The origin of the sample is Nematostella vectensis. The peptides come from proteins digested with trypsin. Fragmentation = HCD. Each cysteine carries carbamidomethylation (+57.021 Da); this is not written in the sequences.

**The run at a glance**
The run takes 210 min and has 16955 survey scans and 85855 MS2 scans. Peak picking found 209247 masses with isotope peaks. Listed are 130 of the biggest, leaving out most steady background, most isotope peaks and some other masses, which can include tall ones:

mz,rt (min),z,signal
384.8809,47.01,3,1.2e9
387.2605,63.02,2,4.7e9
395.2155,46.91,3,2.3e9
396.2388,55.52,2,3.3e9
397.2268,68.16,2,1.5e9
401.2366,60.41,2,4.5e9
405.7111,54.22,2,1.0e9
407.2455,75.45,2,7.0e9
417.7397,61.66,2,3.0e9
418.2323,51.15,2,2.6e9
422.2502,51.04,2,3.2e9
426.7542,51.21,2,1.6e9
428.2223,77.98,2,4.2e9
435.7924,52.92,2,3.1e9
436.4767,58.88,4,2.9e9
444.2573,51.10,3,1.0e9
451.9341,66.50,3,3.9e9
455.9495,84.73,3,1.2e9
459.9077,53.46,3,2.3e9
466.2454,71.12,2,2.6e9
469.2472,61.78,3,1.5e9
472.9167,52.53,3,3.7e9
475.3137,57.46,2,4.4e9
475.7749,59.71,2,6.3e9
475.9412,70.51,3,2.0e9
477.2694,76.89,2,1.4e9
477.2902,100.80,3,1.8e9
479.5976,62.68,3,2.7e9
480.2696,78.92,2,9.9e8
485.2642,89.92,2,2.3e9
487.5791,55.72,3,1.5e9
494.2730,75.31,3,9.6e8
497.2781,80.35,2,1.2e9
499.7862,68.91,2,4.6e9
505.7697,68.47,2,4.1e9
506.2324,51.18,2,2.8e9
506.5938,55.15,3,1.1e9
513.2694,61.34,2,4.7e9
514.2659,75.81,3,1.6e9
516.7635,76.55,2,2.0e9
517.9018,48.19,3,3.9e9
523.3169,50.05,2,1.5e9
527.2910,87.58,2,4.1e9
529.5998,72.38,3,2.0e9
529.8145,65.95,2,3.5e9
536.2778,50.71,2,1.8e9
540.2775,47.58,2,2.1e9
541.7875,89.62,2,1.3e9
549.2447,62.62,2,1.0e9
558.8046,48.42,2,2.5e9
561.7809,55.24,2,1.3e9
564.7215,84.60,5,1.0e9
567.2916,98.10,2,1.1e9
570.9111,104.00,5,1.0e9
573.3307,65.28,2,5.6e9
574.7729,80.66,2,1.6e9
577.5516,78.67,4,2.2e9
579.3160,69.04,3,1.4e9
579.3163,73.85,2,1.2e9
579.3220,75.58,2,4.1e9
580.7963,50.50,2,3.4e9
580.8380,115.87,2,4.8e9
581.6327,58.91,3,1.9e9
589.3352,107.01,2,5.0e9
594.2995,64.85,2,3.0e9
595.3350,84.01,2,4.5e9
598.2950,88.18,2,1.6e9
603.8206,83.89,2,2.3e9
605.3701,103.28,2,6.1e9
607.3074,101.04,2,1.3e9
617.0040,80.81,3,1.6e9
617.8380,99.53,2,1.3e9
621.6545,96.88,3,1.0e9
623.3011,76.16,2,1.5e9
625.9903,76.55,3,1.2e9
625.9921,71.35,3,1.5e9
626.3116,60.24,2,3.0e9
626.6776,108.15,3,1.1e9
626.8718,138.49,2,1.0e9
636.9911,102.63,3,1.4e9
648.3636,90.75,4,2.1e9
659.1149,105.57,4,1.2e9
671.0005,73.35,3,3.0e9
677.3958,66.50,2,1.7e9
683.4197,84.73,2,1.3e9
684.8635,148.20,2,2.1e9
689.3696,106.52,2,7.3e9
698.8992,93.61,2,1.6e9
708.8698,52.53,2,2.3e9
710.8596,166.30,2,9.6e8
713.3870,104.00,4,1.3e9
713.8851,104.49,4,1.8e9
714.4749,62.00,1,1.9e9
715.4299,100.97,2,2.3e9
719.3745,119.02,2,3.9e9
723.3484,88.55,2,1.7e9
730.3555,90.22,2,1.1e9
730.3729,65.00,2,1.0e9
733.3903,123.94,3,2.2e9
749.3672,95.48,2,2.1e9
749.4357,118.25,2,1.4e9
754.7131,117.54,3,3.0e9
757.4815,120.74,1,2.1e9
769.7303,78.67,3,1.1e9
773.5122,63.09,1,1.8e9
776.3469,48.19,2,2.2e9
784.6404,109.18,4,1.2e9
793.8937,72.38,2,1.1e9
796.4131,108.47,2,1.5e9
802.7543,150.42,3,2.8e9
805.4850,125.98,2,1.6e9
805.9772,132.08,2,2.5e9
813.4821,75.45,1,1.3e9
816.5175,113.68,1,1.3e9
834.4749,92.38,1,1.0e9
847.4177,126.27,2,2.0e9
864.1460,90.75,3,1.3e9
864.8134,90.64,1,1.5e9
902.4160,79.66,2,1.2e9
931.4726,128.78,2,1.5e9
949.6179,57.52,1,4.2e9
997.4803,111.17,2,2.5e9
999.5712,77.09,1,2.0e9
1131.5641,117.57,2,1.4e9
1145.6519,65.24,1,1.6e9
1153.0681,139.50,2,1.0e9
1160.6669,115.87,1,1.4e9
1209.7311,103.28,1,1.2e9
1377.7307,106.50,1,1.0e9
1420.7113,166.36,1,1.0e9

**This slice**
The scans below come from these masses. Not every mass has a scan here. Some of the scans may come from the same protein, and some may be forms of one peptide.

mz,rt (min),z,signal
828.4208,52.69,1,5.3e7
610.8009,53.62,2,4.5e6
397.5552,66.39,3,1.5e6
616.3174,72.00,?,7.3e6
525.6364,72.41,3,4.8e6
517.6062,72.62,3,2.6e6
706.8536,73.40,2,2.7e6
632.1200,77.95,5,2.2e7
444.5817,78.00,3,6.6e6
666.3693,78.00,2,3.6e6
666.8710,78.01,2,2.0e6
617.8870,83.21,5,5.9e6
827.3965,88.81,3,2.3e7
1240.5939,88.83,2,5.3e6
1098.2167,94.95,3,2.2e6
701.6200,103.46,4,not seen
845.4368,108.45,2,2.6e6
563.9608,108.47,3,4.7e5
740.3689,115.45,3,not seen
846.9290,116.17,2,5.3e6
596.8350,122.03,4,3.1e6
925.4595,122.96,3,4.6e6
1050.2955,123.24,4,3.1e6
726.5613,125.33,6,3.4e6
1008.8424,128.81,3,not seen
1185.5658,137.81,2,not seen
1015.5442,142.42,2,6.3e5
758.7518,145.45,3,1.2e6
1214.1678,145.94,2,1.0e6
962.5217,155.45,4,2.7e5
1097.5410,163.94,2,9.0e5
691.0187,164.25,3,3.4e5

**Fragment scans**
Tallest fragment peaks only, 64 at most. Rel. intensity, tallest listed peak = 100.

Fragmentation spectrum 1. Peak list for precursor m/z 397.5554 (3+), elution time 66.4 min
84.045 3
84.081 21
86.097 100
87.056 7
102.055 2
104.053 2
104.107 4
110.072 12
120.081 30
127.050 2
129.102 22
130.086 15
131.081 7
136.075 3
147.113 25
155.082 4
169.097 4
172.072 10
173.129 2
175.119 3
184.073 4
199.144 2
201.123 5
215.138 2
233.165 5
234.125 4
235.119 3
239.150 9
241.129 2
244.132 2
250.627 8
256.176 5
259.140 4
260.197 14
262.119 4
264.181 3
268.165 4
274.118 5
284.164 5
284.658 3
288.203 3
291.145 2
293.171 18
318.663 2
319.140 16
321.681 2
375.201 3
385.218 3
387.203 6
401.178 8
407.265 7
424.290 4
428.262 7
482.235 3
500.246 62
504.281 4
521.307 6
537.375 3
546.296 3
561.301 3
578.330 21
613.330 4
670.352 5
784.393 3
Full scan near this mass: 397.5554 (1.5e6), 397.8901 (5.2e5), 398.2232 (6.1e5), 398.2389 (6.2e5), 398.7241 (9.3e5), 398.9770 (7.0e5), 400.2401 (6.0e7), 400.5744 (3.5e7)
Interpreted peaks: 84.045 imm. E-H2O, 84.081 imm. K-NH3, 86.097 imm. L/I, 87.056 imm. N, 102.055 imm. E, 120.081 b_2-NH3 2+, 129.102 y_1-H2O, 130.086 y_1-NH3, 147.113 y_1, 172.072 internal-GN, 234.125 internal-NF-CO, 239.150 b_2-NH3, 250.627 b_4 2+, 256.176 b_2, 260.197 y_2, 262.119 internal-NF, 319.140 internal-GNF, 375.201 internal-NFI, 385.218 b_3, 401.178 internal-RED, 407.265 y_3, 482.235 b_4-H2O, 500.246 b_4, 504.281 y_4-NH3, 521.307 y_4, 546.296 y_9 2+, 561.301 y_5-NH3, 578.330 y_5, 613.330 b_5, 670.352 b_6, 784.393 b_7
Candidates, best first:
#1 VREDLGNFIK	0.99
From: Dynein heavy chain, cytoplasmic (NEMVEDRAFT_v1g241316, A7RXA1)

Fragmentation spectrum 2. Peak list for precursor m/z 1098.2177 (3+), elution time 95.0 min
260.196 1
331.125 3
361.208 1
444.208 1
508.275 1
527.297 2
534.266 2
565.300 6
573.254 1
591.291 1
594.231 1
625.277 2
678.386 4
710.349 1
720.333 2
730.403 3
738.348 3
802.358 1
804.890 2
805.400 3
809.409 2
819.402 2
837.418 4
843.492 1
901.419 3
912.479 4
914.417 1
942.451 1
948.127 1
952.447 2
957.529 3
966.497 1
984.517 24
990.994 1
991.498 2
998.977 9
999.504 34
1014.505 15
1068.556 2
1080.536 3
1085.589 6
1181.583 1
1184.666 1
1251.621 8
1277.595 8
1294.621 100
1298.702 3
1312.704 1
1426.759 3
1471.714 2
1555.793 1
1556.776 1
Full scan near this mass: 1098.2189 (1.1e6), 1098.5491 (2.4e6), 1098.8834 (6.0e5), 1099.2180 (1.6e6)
Interpreted peaks: nothing assigned
Candidates, best first: unassigned

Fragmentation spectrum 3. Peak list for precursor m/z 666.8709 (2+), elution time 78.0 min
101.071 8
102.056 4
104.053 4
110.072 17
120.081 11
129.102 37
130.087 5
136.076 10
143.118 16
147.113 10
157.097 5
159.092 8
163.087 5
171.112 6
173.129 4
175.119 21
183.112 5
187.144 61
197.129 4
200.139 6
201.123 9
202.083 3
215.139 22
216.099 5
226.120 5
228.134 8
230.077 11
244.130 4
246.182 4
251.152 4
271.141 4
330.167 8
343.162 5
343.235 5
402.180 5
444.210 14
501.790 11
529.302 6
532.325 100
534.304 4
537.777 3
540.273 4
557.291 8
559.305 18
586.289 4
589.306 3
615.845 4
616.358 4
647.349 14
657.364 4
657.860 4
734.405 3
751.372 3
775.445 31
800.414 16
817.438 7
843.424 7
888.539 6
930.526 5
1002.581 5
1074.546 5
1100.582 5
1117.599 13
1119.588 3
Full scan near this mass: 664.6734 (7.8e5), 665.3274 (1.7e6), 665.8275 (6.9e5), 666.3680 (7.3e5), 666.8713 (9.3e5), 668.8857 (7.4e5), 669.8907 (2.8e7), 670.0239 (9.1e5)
Interpreted peaks: 120.081 imm. F, 175.119 y_1, 187.144 a_2, 197.129 b_2-H2O, 200.139 internal-NI-CO, 202.083 internal-DN-CO, 215.139 b_2, 228.134 internal-NI, 230.077 internal-DN, 244.130 internal-KD, 330.167 b_3, 343.162 internal-LDN, 444.210 b_4, 501.790 y_8 2+, 529.302 a_5, 532.325 y_4, 557.291 b_5, 559.305 y_9 2+, 615.845 y_10 2+, 647.349 y_5, 657.364 p-H2O 2+, 657.860 p-NH3 2+, 775.445 y_6, 800.414 b_7, 1002.581 y_8, 1100.582 y_9-NH3, 1117.599 y_9
Candidates, best first:
#1 TLDNIKDPLFR isolated at M+1	0.99
From: Dynein heavy chain, cytoplasmic (NEMVEDRAFT_v1g241316, A7RXA1)

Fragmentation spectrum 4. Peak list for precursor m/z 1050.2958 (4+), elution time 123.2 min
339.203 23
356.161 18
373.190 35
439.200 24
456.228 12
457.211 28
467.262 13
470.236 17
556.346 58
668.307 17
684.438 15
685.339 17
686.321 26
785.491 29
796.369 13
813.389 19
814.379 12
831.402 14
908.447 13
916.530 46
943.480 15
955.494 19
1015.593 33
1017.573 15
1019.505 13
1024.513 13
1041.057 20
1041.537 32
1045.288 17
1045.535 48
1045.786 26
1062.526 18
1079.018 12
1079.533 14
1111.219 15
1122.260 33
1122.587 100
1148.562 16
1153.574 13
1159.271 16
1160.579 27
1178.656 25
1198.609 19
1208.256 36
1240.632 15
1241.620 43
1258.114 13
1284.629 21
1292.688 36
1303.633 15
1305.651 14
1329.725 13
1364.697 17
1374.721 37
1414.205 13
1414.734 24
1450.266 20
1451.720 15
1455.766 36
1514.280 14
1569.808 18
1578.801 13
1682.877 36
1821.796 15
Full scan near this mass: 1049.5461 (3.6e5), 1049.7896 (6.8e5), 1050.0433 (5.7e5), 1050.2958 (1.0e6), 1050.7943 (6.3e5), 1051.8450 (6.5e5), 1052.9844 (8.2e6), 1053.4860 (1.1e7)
Interpreted peaks: 339.203 y_9 3+, 356.161 b_3-NH3, 373.190 b_3, 456.228 b_4-H2O, 457.211 b_4-NH3, 467.262 internal-QPIQ, 556.346 y_5, 684.438 y_6, 685.339 b_6-H2O, 686.321 b_6-NH3, 785.491 y_7, 813.389 b_7-H2O, 814.379 b_7-NH3, 831.402 b_7, 916.530 y_8, 955.494 b_17 2+, 1015.593 y_9, 1024.513 b_9-NH3, 1041.537 b_9, 1045.288 p-NH3 4+, 1045.535 p-NH3 4+ isotope, 1045.786 p-NH3 4+ 2nd isotope, 1122.260 y_29 3+, 1122.587 y_29 3+ isotope, 1178.656 y_10, 1198.609 y_31 3+, 1240.632 y_21 2+, 1292.688 y_11, 1305.651 b_23-NH3 2+, 1364.697 y_23 2+, 1455.766 y_12, 1682.877 y_14
Candidates, best first:
#1 QMLTQTQPIQQAVFTGHINQFTNIYNYVMTKPNVVK isolated at M+3	0.80
#2 QMLTQTQPIQQ[Deamidated]AVFTGHINQFTNIYNYVMTKPNVVK isolated at M+2	0.05
From: Uncharacterized protein (NEMVEDRAFT_v1g135950, A7SWX7)

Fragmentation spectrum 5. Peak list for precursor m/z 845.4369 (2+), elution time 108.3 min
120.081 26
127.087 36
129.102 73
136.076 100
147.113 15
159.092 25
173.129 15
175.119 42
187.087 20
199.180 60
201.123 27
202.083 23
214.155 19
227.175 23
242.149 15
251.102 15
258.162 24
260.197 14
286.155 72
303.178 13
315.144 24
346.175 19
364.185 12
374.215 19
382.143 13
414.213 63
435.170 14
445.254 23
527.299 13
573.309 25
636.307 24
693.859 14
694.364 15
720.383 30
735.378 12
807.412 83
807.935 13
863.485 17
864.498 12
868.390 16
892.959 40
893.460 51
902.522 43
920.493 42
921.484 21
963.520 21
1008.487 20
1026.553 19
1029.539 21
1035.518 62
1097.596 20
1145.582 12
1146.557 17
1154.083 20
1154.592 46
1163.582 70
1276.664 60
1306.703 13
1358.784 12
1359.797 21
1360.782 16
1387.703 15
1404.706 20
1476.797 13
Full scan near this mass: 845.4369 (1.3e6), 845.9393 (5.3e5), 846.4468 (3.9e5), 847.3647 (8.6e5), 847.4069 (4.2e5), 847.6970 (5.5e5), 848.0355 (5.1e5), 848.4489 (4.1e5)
Interpreted peaks: 120.081 imm. F, 159.092 imm. W, 173.129 internal-LS-CO, 175.119 y_1, 201.123 internal-LS, 214.155 internal-QL-CO, 242.149 internal-QL, 258.162 a_2, 286.155 b_2, 303.178 y_2, 315.144 internal-WQ, 374.215 y_3, 414.213 b_3, 445.254 y_4, 527.299 b_4, 573.309 y_5, 693.859 y_12-H2O 2+, 694.364 y_12-H2O 2+ isotope, 720.383 y_6, 807.412 y_7, 920.493 y_8, 1035.518 y_9, 1145.582 y_10-H2O, 1146.557 y_10-NH3, 1163.582 y_10, 1276.664 y_11, 1387.703 b_12
Candidates, best first:
#1 VWQLQDLSFQAAQR	0.99
From: Uncharacterized protein (NEMVEDRAFT_v1g135950, A7SWX7)

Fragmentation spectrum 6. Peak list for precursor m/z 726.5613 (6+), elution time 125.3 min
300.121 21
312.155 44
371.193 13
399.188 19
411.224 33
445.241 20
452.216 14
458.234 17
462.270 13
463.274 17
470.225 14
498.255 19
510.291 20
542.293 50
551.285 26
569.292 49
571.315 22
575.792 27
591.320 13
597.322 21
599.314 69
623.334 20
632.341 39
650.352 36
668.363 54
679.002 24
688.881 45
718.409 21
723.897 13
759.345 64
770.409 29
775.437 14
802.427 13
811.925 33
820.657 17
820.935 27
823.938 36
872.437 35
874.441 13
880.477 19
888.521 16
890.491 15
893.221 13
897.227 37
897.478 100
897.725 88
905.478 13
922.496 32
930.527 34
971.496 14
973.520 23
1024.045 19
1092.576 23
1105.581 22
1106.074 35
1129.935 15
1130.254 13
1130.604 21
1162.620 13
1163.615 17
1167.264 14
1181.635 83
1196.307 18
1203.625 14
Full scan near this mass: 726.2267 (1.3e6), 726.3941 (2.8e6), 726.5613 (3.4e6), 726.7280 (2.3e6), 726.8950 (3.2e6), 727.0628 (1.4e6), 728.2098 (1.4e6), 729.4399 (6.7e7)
Interpreted peaks: 300.121 internal-SPD, 312.155 internal-PDV, 399.188 internal-SPDV, 411.224 internal-PDVV, 445.241 y_5, 452.216 b_5-H2O, 470.225 b_5, 510.291 internal-PDVVV, 542.293 y_6, 551.285 b_6-H2O, 569.292 b_6, 591.320 y_12 2+, 599.314 y_7, 650.352 b_7-H2O, 668.363 b_7, 723.897 y_14 2+, 759.345 y_8, 775.437 b_15 2+, 823.938 y_16 2+, 872.437 y_9, 880.477 y_17 2+, 971.496 y_10, 973.520 y_18 2+, 1024.045 y_19 2+, 1105.581 y_20 2+, 1106.074 y_20 2+ isotope, 1129.935 y_30 3+, 1163.615 y_31 3+, 1181.635 y_12
Candidates, best first:
#1 VASPDVVVPTLDTVRHETLLYTWLAEHKPLVLCGPPGSGK isolated at M+2	0.90
From: Dynein heavy chain, cytoplasmic (NEMVEDRAFT_v1g241316, A7RXA1)

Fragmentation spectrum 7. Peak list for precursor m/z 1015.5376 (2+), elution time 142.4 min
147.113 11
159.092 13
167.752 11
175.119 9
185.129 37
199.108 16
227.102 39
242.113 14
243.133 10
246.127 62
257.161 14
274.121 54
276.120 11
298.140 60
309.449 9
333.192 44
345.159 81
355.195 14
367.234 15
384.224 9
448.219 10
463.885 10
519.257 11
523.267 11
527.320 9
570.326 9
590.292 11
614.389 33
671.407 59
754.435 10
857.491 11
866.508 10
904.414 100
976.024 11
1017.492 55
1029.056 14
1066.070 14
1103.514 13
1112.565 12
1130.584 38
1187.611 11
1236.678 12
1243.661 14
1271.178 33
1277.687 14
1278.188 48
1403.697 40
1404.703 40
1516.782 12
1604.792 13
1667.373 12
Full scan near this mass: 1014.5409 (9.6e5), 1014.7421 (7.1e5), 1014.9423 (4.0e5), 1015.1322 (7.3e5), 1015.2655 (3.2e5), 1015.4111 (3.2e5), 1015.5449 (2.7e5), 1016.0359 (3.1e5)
Interpreted peaks: 147.113 y_1, 159.092 imm. W, 185.129 b_2, 333.192 y_2, 448.219 y_3, 519.257 y_4, 590.292 y_5, 904.414 y_8, 1017.492 y_9, 1112.565 y_10-H2O, 1130.584 y_10, 1243.661 y_11, 1403.697 y_12, 1404.703 y_12 isotope, 1516.782 y_13
Candidates, best first:
#1 LALESICLLLGEQAADWK	0.98
From: Dynein heavy chain, cytoplasmic (NEMVEDRAFT_v1g241316, A7RXA1)

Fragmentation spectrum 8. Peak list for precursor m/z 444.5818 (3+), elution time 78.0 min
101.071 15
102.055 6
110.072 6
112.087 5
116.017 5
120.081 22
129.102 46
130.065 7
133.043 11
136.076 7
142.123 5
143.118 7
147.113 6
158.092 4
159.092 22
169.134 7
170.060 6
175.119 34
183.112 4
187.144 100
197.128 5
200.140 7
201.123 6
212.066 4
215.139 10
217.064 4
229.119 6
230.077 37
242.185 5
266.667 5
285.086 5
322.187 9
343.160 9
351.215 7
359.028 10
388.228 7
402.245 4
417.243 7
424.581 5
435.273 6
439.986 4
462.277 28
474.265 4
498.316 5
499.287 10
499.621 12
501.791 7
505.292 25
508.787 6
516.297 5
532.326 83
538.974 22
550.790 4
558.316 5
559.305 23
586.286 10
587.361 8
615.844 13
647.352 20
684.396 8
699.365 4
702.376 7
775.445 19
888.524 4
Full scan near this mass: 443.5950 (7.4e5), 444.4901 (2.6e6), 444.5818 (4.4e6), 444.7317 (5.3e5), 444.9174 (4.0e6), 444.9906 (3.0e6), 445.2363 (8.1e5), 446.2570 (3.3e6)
Interpreted peaks: 112.087 imm. R-NH3, 120.081 imm. F, 158.092 y_1-NH3, 175.119 y_1, 187.144 a_2, 197.128 b_2-H2O, 201.123 internal-LD-CO, 215.139 b_2, 229.119 internal-LD, 230.077 internal-DN, 242.185 internal-IK, 266.667 y_4 2+, 322.187 y_2, 343.160 internal-LDN, 388.228 y_6 2+, 435.273 y_3, 501.791 y_8 2+, 532.326 y_4, 550.790 y_9-NH3 2+, 559.305 y_9 2+, 615.844 y_10 2+, 647.352 y_5, 775.445 y_6, 888.524 y_7
Candidates, best first:
#1 TLDNIKDPLFR	0.99
From: Dynein heavy chain, cytoplasmic (NEMVEDRAFT_v1g241316, A7RXA1)

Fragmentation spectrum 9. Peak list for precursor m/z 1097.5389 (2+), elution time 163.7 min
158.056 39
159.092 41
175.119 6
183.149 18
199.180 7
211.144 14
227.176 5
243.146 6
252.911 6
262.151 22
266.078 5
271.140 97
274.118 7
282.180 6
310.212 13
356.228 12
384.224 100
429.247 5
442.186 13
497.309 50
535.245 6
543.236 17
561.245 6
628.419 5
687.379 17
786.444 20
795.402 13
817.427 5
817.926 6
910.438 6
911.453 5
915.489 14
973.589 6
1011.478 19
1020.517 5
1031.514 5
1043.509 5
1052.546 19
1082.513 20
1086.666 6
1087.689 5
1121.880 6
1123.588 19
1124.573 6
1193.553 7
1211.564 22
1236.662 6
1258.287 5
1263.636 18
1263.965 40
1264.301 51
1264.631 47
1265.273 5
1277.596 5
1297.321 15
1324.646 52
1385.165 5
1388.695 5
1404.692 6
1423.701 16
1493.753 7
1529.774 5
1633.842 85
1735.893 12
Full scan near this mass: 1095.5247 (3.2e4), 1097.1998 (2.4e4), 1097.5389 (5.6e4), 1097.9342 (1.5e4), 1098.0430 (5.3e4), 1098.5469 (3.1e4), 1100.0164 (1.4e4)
Interpreted peaks: 159.092 imm. W, 175.119 y_1, 262.151 y_2, 274.118 b_2, 310.212 internal-PLV, 442.186 b_3-H2O, 535.245 y_5, 543.236 b_4-H2O, 561.245 b_4, 795.402 y_7, 817.427 y_15 2+, 817.926 y_15 2+ isotope, 1011.478 y_9, 1082.513 y_10, 1193.553 y_11-H2O, 1211.564 y_11, 1324.646 y_12, 1423.701 y_13, 1633.842 y_15
Candidates, best first:
#1 WSWTPLVLEASEFLASDSR	0.90
From: Uncharacterized protein (NEMVEDRAFT_v1g135950, A7SWX7)

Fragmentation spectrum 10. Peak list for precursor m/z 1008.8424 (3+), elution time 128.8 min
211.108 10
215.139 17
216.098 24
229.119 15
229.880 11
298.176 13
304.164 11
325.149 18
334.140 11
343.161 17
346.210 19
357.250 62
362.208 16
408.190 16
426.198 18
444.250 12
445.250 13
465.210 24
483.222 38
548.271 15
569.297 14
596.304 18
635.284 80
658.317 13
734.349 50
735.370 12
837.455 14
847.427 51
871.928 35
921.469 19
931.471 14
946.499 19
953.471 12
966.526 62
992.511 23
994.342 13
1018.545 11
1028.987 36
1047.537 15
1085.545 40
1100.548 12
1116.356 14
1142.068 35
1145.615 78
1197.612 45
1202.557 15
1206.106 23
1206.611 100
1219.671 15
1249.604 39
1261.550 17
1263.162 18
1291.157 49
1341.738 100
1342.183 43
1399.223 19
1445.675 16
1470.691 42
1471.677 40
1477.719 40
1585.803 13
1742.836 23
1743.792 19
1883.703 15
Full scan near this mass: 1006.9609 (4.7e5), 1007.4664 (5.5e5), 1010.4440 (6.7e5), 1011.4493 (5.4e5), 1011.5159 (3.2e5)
Interpreted peaks: 211.108 b_2-H2O, 216.098 internal-NT, 229.119 b_2, 325.149 b_3-H2O, 343.161 b_3, 346.210 y_3, 426.198 b_4-H2O, 483.222 b_5-H2O, 596.304 b_6-H2O, 635.284 y_5, 734.349 y_6, 837.455 b_8-H2O, 847.427 y_7, 871.928 y_15 2+, 921.469 y_16 2+, 946.499 y_8, 1028.987 y_18 2+, 1047.537 y_9, 1085.545 y_19 2+, 1142.068 y_20 2+, 1197.612 y_21-NH3 2+, 1206.106 y_21 2+, 1249.604 y_11, 1291.157 y_23 2+, 1477.719 y_13, 1742.836 y_15
Candidates, best first:
#1 EVNTGIQLLNTVHQDLSDTVLVCEAQK	0.90
From: Dynein heavy chain, cytoplasmic (NEMVEDRAFT_v1g241316, A7RXA1)

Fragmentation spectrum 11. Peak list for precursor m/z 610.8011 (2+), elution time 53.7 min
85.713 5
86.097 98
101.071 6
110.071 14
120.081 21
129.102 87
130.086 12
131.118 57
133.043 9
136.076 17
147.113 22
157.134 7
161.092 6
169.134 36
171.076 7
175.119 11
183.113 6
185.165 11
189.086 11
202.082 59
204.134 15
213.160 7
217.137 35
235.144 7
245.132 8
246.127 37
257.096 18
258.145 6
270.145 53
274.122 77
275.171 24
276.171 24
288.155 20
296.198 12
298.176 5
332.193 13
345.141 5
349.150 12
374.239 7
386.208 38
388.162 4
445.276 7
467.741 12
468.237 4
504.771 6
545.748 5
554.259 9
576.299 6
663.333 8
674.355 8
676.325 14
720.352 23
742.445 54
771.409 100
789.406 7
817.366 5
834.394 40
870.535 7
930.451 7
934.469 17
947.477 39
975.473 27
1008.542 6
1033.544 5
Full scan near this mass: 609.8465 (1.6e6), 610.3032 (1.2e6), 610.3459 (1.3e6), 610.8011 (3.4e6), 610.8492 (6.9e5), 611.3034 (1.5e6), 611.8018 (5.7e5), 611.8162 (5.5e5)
Interpreted peaks: 86.097 imm. L/I, 129.102 y_1-H2O, 130.086 y_1-NH3, 133.043 imm. C(cam), 147.113 y_1, 204.134 y_2, 246.127 a_2, 258.145 y_3-NH3, 274.122 b_2, 275.171 y_3, 374.239 y_4, 388.162 internal-CLN, 545.748 y_11-NH3 2+, 554.259 y_11 2+, 576.299 y_6, 663.333 y_7, 720.352 y_8, 817.366 y_9-NH3, 834.394 y_9, 930.451 y_10-NH3, 947.477 y_10
Candidates, best first:
#1 LCLNGSSDVAGK	0.75

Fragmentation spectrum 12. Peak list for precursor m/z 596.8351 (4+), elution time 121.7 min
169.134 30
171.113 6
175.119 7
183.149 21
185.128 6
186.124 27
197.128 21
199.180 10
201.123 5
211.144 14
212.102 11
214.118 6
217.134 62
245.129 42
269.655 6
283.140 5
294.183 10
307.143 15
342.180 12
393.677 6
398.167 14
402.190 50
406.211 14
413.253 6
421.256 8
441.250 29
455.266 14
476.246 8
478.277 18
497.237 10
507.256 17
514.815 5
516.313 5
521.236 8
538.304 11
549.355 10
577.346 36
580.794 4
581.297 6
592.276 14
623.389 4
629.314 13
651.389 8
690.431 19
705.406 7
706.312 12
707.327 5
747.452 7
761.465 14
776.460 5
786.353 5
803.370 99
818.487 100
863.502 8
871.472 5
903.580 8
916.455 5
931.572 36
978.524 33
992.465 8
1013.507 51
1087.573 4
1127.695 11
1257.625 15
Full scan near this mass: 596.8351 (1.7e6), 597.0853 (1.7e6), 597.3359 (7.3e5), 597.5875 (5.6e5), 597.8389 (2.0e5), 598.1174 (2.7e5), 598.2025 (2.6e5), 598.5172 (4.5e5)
Interpreted peaks: 169.134 internal-PV-CO, 171.113 internal-GI, 183.149 internal-IP-CO, 185.128 b_2, 197.128 internal-PV, 211.144 internal-IP, 212.102 internal-PN, 217.134 internal-PF-CO, 245.129 internal-PF, 283.140 internal-PNA, 294.183 internal-PVP, 307.143 y_2, 342.180 internal-PFP, 393.677 y_7-NH3 2+, 398.167 internal-PNAD, 402.190 y_7 2+, 406.211 y_3, 421.256 b_4, 441.250 internal-PVPF, 455.266 internal-PFPL, 478.277 b_5, 497.237 internal-PNADV, 507.256 y_9 2+, 514.815 b_11 2+, 521.236 y_4, 538.304 internal-PVPFP, 577.346 b_6, 580.794 y_10 2+, 592.276 y_5, 629.314 y_11 2+, 651.389 internal-PVPFPL, 690.431 b_7, 706.312 y_6, 761.465 b_8, 803.370 y_7, 818.487 b_9, 903.580 a_10, 916.455 y_8, 931.572 b_10, 1013.507 y_9, 1127.695 b_12, 1257.625 y_11
Candidates, best first:
#1 AIVHGVIAGIPVPFPLPNADVCK	0.99
From: Niemann-Pick type C2 sterol transporter 1 (npc2-1, A0A977T6V9)
Apparently also in the isolation window: NVDSFLDLIR (2+, m/z 596.32): 175.119 y_1, 214.118 b_2, 516.313 y_4, 776.460 y_6, 863.502 y_7, 978.524 y_8

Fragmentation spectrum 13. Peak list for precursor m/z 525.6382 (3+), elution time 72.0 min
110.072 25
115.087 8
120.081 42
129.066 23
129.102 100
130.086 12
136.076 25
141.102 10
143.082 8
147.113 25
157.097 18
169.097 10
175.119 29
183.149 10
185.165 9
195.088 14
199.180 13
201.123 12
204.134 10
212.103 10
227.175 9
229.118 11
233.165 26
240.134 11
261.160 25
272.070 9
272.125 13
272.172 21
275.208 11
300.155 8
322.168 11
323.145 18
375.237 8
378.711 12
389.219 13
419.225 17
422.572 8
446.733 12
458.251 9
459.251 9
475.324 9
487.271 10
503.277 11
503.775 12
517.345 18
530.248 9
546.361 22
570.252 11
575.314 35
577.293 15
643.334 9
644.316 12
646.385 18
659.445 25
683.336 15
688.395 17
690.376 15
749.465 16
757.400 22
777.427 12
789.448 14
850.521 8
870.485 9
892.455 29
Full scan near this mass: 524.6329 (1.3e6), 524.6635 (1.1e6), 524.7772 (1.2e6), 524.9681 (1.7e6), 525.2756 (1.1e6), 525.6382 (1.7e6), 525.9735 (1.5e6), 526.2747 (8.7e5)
Interpreted peaks: 110.072 imm. H, 129.102 y_1-H2O, 130.086 y_1-NH3, 147.113 y_1, 204.134 y_2, 322.168 b_6-H2O 2+, 323.145 internal-QGH, 378.711 b_7-H2O 2+, 419.225 y_5, 530.248 b_5-H2O, 575.314 y_7, 643.334 b_6-H2O, 644.316 b_6-NH3, 688.395 y_8, 757.400 b_7-NH3, 870.485 b_8-NH3
Candidates, best first:
#1 QPQGHLLLIGVSGAGK	0.90
From: Dynein heavy chain, cytoplasmic (NEMVEDRAFT_v1g241316, A7RXA1)

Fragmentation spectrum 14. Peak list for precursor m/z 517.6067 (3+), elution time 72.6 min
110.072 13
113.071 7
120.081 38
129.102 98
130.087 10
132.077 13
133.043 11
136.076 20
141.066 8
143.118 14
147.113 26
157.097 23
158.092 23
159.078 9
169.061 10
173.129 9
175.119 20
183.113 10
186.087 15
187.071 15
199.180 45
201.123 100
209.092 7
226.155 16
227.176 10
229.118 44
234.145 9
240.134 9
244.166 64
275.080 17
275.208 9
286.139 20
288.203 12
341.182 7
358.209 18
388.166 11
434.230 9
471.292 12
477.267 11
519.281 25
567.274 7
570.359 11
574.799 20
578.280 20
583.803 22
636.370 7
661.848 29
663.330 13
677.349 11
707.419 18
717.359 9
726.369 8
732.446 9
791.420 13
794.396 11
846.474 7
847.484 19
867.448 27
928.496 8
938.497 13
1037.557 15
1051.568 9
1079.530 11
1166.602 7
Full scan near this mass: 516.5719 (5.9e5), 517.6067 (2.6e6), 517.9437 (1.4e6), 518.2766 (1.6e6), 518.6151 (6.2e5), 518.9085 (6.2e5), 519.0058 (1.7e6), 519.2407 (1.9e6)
Interpreted peaks: 110.072 imm. H, 129.102 y_1-H2O, 130.087 y_1-NH3, 133.043 imm. C(cam), 147.113 y_1, 157.097 internal-GV, 159.078 internal-EG-CO, 169.061 internal-EG-H2O, 187.071 internal-EG, 201.123 a_2, 226.155 y_2-H2O, 229.118 b_2, 244.166 y_2, 286.139 b_3, 341.182 y_3-NH3, 358.209 y_3, 434.230 y_7 2+, 471.292 y_4, 519.281 y_9 2+, 570.359 y_5, 574.799 y_10-H2O 2+, 583.803 y_10 2+, 661.848 y_12 2+, 707.419 y_6, 717.359 y_13-H2O 2+, 726.369 y_13 2+, 867.448 y_7, 1037.557 y_9, 1166.602 y_10
Candidates, best first:
#1 VEGVEGICHVLNPK	0.99
From: Dynein heavy chain, cytoplasmic (NEMVEDRAFT_v1g241316, A7RXA1)

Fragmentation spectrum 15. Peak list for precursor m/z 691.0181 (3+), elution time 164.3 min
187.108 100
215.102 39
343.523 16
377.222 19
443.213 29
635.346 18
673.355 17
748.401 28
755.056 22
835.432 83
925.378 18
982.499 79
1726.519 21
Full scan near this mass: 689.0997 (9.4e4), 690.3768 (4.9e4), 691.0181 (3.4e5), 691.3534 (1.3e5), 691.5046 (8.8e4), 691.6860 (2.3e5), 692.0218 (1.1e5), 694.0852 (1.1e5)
Interpreted peaks: 187.108 a_2, 215.102 b_2, 377.222 y_3, 443.213 b_4, 748.401 y_7, 835.432 y_8, 982.499 y_9
Candidates, best first:
#1 DVVEILQEYFSSNGLVMK	0.90
From: Dynein heavy chain, cytoplasmic (NEMVEDRAFT_v1g241316, A7RXA1)

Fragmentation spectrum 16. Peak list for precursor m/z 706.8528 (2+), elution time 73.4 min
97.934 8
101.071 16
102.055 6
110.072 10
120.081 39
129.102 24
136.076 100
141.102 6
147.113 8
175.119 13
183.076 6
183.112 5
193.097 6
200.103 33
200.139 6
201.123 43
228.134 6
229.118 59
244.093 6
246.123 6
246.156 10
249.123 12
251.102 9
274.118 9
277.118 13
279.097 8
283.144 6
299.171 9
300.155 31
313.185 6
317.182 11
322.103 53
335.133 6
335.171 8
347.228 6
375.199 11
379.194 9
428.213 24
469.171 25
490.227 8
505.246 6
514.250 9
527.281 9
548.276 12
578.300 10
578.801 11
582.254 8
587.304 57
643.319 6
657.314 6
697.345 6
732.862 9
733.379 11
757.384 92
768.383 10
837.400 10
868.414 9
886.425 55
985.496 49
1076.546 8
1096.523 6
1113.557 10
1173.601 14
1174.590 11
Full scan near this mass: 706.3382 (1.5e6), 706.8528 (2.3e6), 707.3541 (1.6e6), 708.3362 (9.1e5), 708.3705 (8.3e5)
Interpreted peaks: 101.071 imm. Q, 102.055 imm. E, 175.119 y_1, 200.103 internal-AQ, 200.139 internal-QV-CO, 201.123 a_2, 228.134 internal-QV, 229.118 b_2, 246.156 y_2, 299.171 internal-AQV, 300.155 b_3, 313.185 internal-LAQ, 375.199 y_3, 379.194 y_7 2+, 428.213 b_4, 490.227 y_4, 527.281 b_5, 548.276 y_10-H2O 2+, 757.384 y_7, 868.414 y_8-H2O, 886.425 y_8, 985.496 y_9, 1096.523 y_10-NH3, 1113.557 y_10
Candidates, best first:
#1 DLAQVEPAVDEAR	0.99
From: Dynein heavy chain, cytoplasmic (NEMVEDRAFT_v1g241316, A7RXA1)

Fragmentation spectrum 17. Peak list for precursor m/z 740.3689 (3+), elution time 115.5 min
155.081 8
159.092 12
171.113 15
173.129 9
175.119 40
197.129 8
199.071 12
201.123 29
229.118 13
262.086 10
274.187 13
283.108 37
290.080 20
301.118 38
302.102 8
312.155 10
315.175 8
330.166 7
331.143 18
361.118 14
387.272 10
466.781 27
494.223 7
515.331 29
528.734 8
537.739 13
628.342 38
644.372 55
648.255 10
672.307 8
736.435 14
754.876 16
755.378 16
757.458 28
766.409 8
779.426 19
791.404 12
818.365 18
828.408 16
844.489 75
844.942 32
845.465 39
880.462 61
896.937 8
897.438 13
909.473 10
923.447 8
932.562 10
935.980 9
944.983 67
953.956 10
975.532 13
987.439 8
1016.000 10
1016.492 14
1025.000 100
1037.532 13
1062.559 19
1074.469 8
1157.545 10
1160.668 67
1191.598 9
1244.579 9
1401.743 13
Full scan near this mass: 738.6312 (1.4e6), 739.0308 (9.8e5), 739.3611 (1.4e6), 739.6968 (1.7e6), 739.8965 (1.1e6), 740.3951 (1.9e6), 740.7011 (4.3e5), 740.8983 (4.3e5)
Interpreted peaks: 171.113 b_2, 173.129 internal-SI-CO, 175.119 y_1, 201.123 internal-SI, 262.086 internal-CE-CO, 274.187 y_2, 290.080 internal-CE, 312.155 internal-LES-H2O, 330.166 internal-LES, 331.143 b_3, 361.118 internal-CEA, 387.272 y_3, 515.331 y_4, 644.372 y_5, 757.458 y_6, 779.426 y_13 2+, 818.365 b_7, 844.489 y_7, 844.942 y_14 2+, 880.462 y_15 2+, 935.980 y_16-H2O 2+, 944.983 y_16 2+, 975.532 y_8, 1016.000 y_17-H2O 2+, 1016.492 y_17-NH3 2+, 1025.000 y_17 2+, 1062.559 y_9, 1157.545 b_10, 1191.598 y_10, 1244.579 b_11, 1401.743 y_12
Candidates, best first:
#1 GICEAMRPLESMSIEQLVR	0.99
From: Dynein heavy chain, cytoplasmic (NEMVEDRAFT_v1g241316, A7RXA1)

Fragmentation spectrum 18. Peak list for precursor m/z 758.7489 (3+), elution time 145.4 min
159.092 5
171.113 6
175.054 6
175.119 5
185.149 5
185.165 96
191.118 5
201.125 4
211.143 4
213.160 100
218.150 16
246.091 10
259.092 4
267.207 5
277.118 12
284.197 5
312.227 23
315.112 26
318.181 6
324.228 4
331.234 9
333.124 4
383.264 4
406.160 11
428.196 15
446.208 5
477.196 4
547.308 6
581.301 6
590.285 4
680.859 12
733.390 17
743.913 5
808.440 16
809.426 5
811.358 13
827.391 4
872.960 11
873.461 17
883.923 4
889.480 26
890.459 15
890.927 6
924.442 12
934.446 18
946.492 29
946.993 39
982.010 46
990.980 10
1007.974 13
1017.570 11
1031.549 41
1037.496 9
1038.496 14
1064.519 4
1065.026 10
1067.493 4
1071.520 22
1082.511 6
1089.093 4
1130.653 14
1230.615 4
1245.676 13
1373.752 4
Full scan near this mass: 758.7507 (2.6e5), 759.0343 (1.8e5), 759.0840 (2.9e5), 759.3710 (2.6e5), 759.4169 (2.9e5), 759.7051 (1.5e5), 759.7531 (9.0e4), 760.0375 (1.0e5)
Interpreted peaks: 159.092 imm. W, 171.113 internal-VA, 185.165 a_2, 201.125 y_2-NH3, 213.160 b_2, 218.150 y_2, 259.092 internal-EE, 277.118 internal-FE, 284.197 internal-LVA, 312.227 b_3, 318.181 internal-VAF, 331.234 y_3, 383.264 b_4, 406.160 internal-FEE, 477.196 internal-AFEE, 547.308 y_5, 733.390 y_6, 743.913 y_13 2+, 808.440 y_14 2+, 872.960 y_15 2+, 873.461 y_15 2+ isotope, 889.480 y_8, 946.492 y_16 2+, 946.993 y_16 2+ isotope, 982.010 y_17 2+, 1017.570 y_9, 1031.549 y_18 2+, 1130.653 y_10, 1245.676 y_11, 1373.752 y_12
Candidates, best first:
#1 VLVAFEELQDLKGVWSELAK	0.99
From: Dynein heavy chain, cytoplasmic (NEMVEDRAFT_v1g241316, A7RXA1)

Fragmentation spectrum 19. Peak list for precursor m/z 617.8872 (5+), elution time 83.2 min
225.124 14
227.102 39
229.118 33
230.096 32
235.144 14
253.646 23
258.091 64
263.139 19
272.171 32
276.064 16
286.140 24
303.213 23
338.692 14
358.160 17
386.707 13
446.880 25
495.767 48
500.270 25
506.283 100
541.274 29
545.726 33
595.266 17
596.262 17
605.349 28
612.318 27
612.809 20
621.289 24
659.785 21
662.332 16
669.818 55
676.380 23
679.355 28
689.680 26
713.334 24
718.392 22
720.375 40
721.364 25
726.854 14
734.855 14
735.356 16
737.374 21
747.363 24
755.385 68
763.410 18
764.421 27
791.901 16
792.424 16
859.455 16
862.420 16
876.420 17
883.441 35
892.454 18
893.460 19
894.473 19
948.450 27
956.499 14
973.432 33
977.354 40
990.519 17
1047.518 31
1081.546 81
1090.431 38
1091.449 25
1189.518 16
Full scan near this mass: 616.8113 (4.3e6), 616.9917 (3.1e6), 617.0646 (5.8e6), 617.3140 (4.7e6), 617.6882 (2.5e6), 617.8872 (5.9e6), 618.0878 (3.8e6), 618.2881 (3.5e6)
Interpreted peaks: 276.064 b_2, 358.160 internal-ELD, 446.880 y_11 3+, 541.274 y_9 2+, 545.726 b_11 2+, 595.266 b_12 2+, 621.289 y_10 2+, 659.785 b_13 2+, 669.818 y_11 2+, 713.334 y_12 2+, 737.374 y_6-H2O, 755.385 y_6, 883.441 y_7, 948.450 y_16 2+, 977.354 b_10, 1081.546 y_9, 1090.431 b_11, 1189.518 b_12
Candidates, best first:
#1 DCSGGKGEGEIVELDISPCPTQPCTLHK isolated at M+1	0.90
From: Niemann-Pick type C2 sterol transporter 1 (npc2-1, A0A977T6V9)

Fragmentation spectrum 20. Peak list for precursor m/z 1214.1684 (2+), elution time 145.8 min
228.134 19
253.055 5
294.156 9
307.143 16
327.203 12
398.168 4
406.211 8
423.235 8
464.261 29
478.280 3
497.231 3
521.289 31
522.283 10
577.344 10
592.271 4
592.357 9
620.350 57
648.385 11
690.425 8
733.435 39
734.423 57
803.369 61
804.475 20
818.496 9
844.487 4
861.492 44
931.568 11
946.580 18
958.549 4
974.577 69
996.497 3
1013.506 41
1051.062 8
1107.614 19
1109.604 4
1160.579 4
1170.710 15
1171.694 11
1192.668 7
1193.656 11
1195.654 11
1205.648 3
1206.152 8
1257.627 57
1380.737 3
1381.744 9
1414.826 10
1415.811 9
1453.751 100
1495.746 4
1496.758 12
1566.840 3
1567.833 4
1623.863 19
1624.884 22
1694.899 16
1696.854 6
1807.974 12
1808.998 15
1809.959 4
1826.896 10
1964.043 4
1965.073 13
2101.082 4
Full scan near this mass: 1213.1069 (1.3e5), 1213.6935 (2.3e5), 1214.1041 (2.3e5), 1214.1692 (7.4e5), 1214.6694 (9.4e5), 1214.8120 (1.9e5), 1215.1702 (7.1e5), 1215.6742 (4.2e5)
Against scan 12, this peptide measures about 43.01 Da heavier. Shared peaks include scan 12's y_2, y_3, y_5, y_7, y_9 and y_11. Shifted by that mass: scan 12's b_2 to 228.134, b_4 to 464.261, b_5 to 521.289, b_6 to 620.350, b_7 to 733.435.
Interpreted peaks: 228.134 b_2, 294.156 internal-VHG, 307.143 y_2, 327.203 b_3, 398.168 internal-PNAD, 406.211 y_3, 464.261 b_4, 521.289 b_5, 592.271 y_5, 592.357 a_6, 620.350 b_6, 733.435 b_7, 803.369 y_7, 804.475 b_8, 861.492 b_9, 946.580 a_10, 974.577 b_10, 1013.506 y_9, 1051.062 y_20 2+, 1160.579 y_10, 1170.710 b_12, 1205.648 p-NH3 2+, 1206.152 p-NH3 2+ isotope, 1257.627 y_11, 1414.826 b_14, 1453.751 y_13, 1566.840 y_14, 1567.833 y_14 isotope, 1623.863 y_15, 1694.899 y_16, 1807.974 y_17
Candidates, best first:
#1 [Carbamyl]-AIVHGVIAGIPVPFPLPNADVCK	0.75
From: Niemann-Pick type C2 sterol transporter 1 (npc2-1, A0A977T6V9), if the peptide is right

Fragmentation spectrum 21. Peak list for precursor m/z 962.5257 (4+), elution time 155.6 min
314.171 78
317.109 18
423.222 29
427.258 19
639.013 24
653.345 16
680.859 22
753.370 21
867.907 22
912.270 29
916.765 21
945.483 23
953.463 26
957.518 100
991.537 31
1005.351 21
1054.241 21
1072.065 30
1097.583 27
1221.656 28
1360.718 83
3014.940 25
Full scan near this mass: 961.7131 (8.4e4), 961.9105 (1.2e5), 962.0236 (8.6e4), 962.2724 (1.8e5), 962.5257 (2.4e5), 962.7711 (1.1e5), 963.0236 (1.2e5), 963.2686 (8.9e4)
Interpreted peaks: 314.171 b_3, 427.258 b_4, 680.859 y_11 2+, 957.518 y_16 2+, 1360.718 y_11
Candidates, best first:
#1 IAELEMGLLHLQQNIDIPEITLPIHQYITMMVK isolated at M+2	0.55
From: Dynein heavy chain, cytoplasmic (NEMVEDRAFT_v1g241316, A7RXA1), if the peptide is right

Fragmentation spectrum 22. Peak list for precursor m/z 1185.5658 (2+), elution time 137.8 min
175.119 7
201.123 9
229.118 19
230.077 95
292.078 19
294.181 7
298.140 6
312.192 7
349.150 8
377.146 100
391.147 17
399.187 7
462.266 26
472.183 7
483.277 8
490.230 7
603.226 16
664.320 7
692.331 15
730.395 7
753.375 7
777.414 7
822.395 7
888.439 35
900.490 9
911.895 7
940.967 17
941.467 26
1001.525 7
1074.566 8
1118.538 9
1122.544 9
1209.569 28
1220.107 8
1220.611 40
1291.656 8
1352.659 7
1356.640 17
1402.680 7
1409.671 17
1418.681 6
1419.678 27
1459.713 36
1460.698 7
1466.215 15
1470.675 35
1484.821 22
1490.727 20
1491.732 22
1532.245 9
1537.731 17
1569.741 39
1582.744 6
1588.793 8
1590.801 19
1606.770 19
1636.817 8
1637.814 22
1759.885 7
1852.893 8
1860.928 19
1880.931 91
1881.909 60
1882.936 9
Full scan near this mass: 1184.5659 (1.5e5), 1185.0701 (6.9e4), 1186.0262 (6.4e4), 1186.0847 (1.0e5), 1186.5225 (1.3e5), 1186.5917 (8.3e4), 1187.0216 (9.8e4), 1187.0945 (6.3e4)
Interpreted peaks: 175.119 y_1, 201.123 internal-IS, 229.118 internal-DI, 230.077 b_2, 294.181 internal-IPT-H2O, 312.192 internal-IPT, 349.150 a_3, 377.146 b_3, 462.266 y_4, 490.230 b_4, 664.320 y_6, 777.414 y_7, 900.490 b_8, 940.967 y_17 2+, 941.467 y_17 2+ isotope, 1122.544 y_10, 1209.569 y_11, 1356.640 y_12, 1460.698 b_13-H2O, 1470.675 y_13, 1569.741 y_14, 1880.931 y_17
Candidates, best first:
#1 DNFIPTIVNFSTEDISDSVTR	0.90
From: Dynein heavy chain, cytoplasmic (NEMVEDRAFT_v1g241316, A7RXA1)

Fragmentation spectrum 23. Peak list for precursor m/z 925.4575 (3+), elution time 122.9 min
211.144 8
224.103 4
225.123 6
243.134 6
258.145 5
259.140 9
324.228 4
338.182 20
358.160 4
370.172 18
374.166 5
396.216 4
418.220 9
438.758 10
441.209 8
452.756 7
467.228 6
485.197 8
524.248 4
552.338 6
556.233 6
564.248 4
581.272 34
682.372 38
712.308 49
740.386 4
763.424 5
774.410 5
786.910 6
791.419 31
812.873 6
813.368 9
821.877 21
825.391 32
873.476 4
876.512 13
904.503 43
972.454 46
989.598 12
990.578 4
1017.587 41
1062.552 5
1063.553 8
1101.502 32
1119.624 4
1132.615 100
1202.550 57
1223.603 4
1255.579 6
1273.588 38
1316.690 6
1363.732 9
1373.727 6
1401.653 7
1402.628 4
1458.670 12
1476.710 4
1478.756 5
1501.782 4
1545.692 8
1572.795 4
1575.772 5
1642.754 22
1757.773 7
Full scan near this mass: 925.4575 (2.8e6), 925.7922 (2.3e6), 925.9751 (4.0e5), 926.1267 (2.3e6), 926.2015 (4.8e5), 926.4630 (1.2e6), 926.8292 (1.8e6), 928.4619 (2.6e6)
Interpreted peaks: 211.144 internal-PL, 324.228 internal-PLI, 338.182 y_2, 370.172 internal-PSGQ, 396.216 b_6 2+, 418.220 b_3, 441.209 internal-PSGQA, 452.756 b_7 2+, 467.228 y_3, 552.338 internal-PLIID, 564.248 b_4-NH3, 581.272 b_4, 712.308 y_5, 763.424 a_6, 786.910 b_14 2+, 791.419 b_6, 812.873 y_14-H2O 2+, 813.368 y_14-NH3 2+, 821.877 y_14 2+, 825.391 y_6, 876.512 a_7, 904.503 b_7, 972.454 y_7, 989.598 a_8, 1017.587 b_8, 1101.502 y_8, 1132.615 b_9, 1202.550 y_9, 1255.579 y_10-H2O, 1273.588 y_10, 1316.690 b_11, 1373.727 b_12, 1401.653 y_11, 1458.670 y_12, 1501.782 b_13, 1545.692 y_13, 1572.795 b_14, 1642.754 y_14, 1757.773 y_15
Candidates, best first:
#1 FNRYPLIIDPSGQATEFIMNEYR	0.99
From: Dynein heavy chain, cytoplasmic (NEMVEDRAFT_v1g241316, A7RXA1)

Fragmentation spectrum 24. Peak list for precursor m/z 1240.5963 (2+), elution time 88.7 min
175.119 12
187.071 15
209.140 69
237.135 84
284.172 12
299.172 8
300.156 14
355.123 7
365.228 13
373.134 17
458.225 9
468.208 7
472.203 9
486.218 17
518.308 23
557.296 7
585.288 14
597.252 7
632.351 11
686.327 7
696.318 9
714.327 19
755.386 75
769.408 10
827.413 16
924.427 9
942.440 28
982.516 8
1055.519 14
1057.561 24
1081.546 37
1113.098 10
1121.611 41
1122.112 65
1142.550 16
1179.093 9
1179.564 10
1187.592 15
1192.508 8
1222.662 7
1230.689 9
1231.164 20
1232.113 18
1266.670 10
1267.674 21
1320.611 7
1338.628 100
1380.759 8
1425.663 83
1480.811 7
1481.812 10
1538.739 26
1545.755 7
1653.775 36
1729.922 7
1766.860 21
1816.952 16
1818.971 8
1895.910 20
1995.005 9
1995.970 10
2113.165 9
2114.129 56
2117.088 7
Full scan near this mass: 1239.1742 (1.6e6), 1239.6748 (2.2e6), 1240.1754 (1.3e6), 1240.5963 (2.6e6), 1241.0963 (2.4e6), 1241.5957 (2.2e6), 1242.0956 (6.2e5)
Interpreted peaks: 187.071 b_2, 284.172 y_2, 300.156 internal-GEI, 355.123 b_4-H2O, 373.134 b_4, 458.225 a_5, 468.208 b_5-H2O, 486.218 b_5, 557.296 a_6, 585.288 b_6, 696.318 b_7-H2O, 714.327 b_7, 755.386 y_6, 827.413 b_8, 924.427 b_9-H2O, 942.440 b_9, 1055.519 b_10, 1081.546 y_9, 1142.550 b_11, 1320.611 y_11-H2O, 1338.628 y_11, 1425.663 y_12, 1538.739 y_13, 1653.775 y_14, 1766.860 y_15, 1895.910 y_16
Candidates, best first:
#1 GEGEIVELDISPCPTQPCTLHK	0.99
From: Niemann-Pick type C2 sterol transporter 1 (npc2-1, A0A977T6V9)

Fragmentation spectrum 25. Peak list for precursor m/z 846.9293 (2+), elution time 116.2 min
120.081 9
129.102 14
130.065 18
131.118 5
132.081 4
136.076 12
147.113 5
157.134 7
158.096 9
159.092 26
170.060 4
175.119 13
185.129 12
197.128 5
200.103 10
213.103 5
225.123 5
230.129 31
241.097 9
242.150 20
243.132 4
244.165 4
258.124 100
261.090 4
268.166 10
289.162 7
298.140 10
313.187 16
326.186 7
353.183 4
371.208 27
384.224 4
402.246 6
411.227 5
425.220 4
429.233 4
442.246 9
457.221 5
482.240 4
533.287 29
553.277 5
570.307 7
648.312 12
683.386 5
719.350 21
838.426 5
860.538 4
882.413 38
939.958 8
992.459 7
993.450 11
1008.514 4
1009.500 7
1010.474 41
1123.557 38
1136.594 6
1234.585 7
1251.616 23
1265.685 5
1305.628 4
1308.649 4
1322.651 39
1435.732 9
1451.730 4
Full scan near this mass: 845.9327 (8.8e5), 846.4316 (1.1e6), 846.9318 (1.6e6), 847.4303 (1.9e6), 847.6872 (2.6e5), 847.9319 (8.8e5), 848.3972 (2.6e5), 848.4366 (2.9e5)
Interpreted peaks: 136.076 imm. Y, 157.134 internal-AI-CO, 159.092 imm. W, 175.119 y_1, 185.129 internal-AI, 200.103 internal-AQ, 230.129 a_2, 242.150 internal-QL, 258.124 b_2, 289.162 y_2, 313.187 internal-IAQ, 371.208 b_3, 384.224 internal-AIAQ, 402.246 y_3, 442.246 b_4, 533.287 y_4, 553.277 b_5-NH3, 570.307 b_5, 648.312 y_5, 683.386 b_6, 719.350 y_6, 882.413 y_7, 992.459 y_8-H2O, 993.450 y_8-NH3, 1010.474 y_8, 1123.557 y_9, 1234.585 y_10-NH3, 1251.616 y_10, 1305.628 y_11-NH3, 1322.651 y_11, 1435.732 y_12
Candidates, best first:
#1 WAIAQLQYADMLNR	0.99
From: Dynein heavy chain, cytoplasmic (NEMVEDRAFT_v1g241316, A7RXA1)

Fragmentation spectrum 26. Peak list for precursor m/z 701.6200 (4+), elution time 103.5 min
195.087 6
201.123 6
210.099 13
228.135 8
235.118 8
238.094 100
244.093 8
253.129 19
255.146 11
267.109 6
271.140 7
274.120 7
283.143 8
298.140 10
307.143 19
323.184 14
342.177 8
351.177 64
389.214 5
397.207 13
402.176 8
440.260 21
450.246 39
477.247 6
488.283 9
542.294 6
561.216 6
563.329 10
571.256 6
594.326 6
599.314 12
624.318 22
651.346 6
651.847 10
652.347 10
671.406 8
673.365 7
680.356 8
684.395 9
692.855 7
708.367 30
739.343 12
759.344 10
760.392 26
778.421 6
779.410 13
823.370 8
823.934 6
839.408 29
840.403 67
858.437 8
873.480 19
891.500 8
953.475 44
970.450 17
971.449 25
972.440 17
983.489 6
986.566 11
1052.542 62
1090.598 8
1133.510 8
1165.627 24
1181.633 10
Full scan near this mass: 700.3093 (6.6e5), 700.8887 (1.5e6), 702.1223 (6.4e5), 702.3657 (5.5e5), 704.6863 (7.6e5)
Interpreted peaks: 267.109 b_2, 477.247 y_10-H2O 2+, 542.294 y_6, 594.326 b_5, 599.314 y_7, 759.344 y_8, 779.410 y_15-H2O 2+, 823.934 y_16 2+, 858.437 b_7, 1181.633 y_12
Candidates, best first:
#1 HETLLYTWLAEHKPLVLCGPPGSGK	0.90
From: Dynein heavy chain, cytoplasmic (NEMVEDRAFT_v1g241316, A7RXA1)

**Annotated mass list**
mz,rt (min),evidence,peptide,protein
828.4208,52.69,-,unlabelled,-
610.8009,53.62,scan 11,LCLNGSSDVAGK (uncertain),-
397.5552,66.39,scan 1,VREDLGNFIK,"Dynein heavy chain, cytoplasmic (A7RXA1)"
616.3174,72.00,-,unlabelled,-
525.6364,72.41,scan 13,QPQGHLLLIGVSGAGK,"Dynein heavy chain, cytoplasmic (A7RXA1)"
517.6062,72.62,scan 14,VEGVEGICHVLNPK,"Dynein heavy chain, cytoplasmic (A7RXA1)"
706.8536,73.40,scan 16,DLAQVEPAVDEAR,"Dynein heavy chain, cytoplasmic (A7RXA1)"
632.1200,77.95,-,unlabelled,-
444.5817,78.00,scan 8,TLDNIKDPLFR,"Dynein heavy chain, cytoplasmic (A7RXA1)"
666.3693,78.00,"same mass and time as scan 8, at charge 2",TLDNIKDPLFR,"Dynein heavy chain, cytoplasmic (A7RXA1)"
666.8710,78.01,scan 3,TLDNIKDPLFR isolated at M+1,"Dynein heavy chain, cytoplasmic (A7RXA1)"
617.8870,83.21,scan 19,DCSGGKGEGEIVELDISPCPTQPCTLHK isolated at M+1,npc2-1
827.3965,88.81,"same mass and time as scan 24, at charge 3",GEGEIVELDISPCPTQPCTLHK,npc2-1
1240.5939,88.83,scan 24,GEGEIVELDISPCPTQPCTLHK,npc2-1
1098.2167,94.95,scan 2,unlabelled,-
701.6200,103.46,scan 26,HETLLYTWLAEHKPLVLCGPPGSGK,"Dynein heavy chain, cytoplasmic (A7RXA1)"
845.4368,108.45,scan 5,VWQLQDLSFQAAQR,Uncharacterized protein (A7SWX7)
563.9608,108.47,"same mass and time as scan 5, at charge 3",VWQLQDLSFQAAQR,Uncharacterized protein (A7SWX7)
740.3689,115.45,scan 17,GICEAMRPLESMSIEQLVR,"Dynein heavy chain, cytoplasmic (A7RXA1)"
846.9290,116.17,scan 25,WAIAQLQYADMLNR,"Dynein heavy chain, cytoplasmic (A7RXA1)"
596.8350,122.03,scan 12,AIVHGVIAGIPVPFPLPNADVCK,npc2-1
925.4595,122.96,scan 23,FNRYPLIIDPSGQATEFIMNEYR,"Dynein heavy chain, cytoplasmic (A7RXA1)"
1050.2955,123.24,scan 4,QMLTQTQPIQQAVFTGHINQFTNIYNYVMTKPNVVK isolated at M+3 (uncertain),Uncharacterized protein (A7SWX7)
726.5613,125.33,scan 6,VASPDVVVPTLDTVRHETLLYTWLAEHKPLVLCGPPGSGK isolated at M+2,"Dynein heavy chain, cytoplasmic (A7RXA1)"
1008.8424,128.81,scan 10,EVNTGIQLLNTVHQDLSDTVLVCEAQK,"Dynein heavy chain, cytoplasmic (A7RXA1)"
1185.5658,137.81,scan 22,DNFIPTIVNFSTEDISDSVTR,"Dynein heavy chain, cytoplasmic (A7RXA1)"
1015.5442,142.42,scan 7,LALESICLLLGEQAADWK,"Dynein heavy chain, cytoplasmic (A7RXA1)"
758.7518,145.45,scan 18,VLVAFEELQDLKGVWSELAK,"Dynein heavy chain, cytoplasmic (A7RXA1)"
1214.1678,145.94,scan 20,[Carbamyl]-AIVHGVIAGIPVPFPLPNADVCK (uncertain),"npc2-1, if the peptide is right"
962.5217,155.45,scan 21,IAELEMGLLHLQQNIDIPEITLPIHQYITMMVK isolated at M+2 (uncertain),"Dynein heavy chain, cytoplasmic (A7RXA1), if the peptide is right"
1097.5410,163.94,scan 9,WSWTPLVLEASEFLASDSR,Uncharacterized protein (A7SWX7)
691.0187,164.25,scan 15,DVVEILQEYFSSNGLVMK,"Dynein heavy chain, cytoplasmic (A7RXA1)"

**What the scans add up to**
- Scans 1, 3, 6, 7, 8, 10, 13, 14, 15, 16, 17, 18, 22, 23, 25 and 26: 15 peptides of Dynein heavy chain, cytoplasmic (NEMVEDRAFT_v1g241316, A7RXA1). These scans cover residues 1325-1344, 2246-2259, 2418-2435, 2510-2519, 2562-2601, 2805-2823, 2928-2943, 3281-3293, 3319-3336, 3345-3365, 3395-3408, 3583-3605, 4402-4412 and 4417-4443 of its 4655 residues. Scan 21 may belong here too.
- Scans 4, 5 and 9: 3 peptides of Uncharacterized protein (NEMVEDRAFT_v1g135950, A7SWX7). These scans cover residues 29-47, 291-304 and 628-663 of its 679 residues.
- Scans 12, 19 and 24: 3 peptides of Niemann-Pick type C2 sterol transporter 1 (npc2-1, A0A977T6V9). These scans cover residues 26-53 and 74-96 of its 151 residues. Scan 20 may belong here too.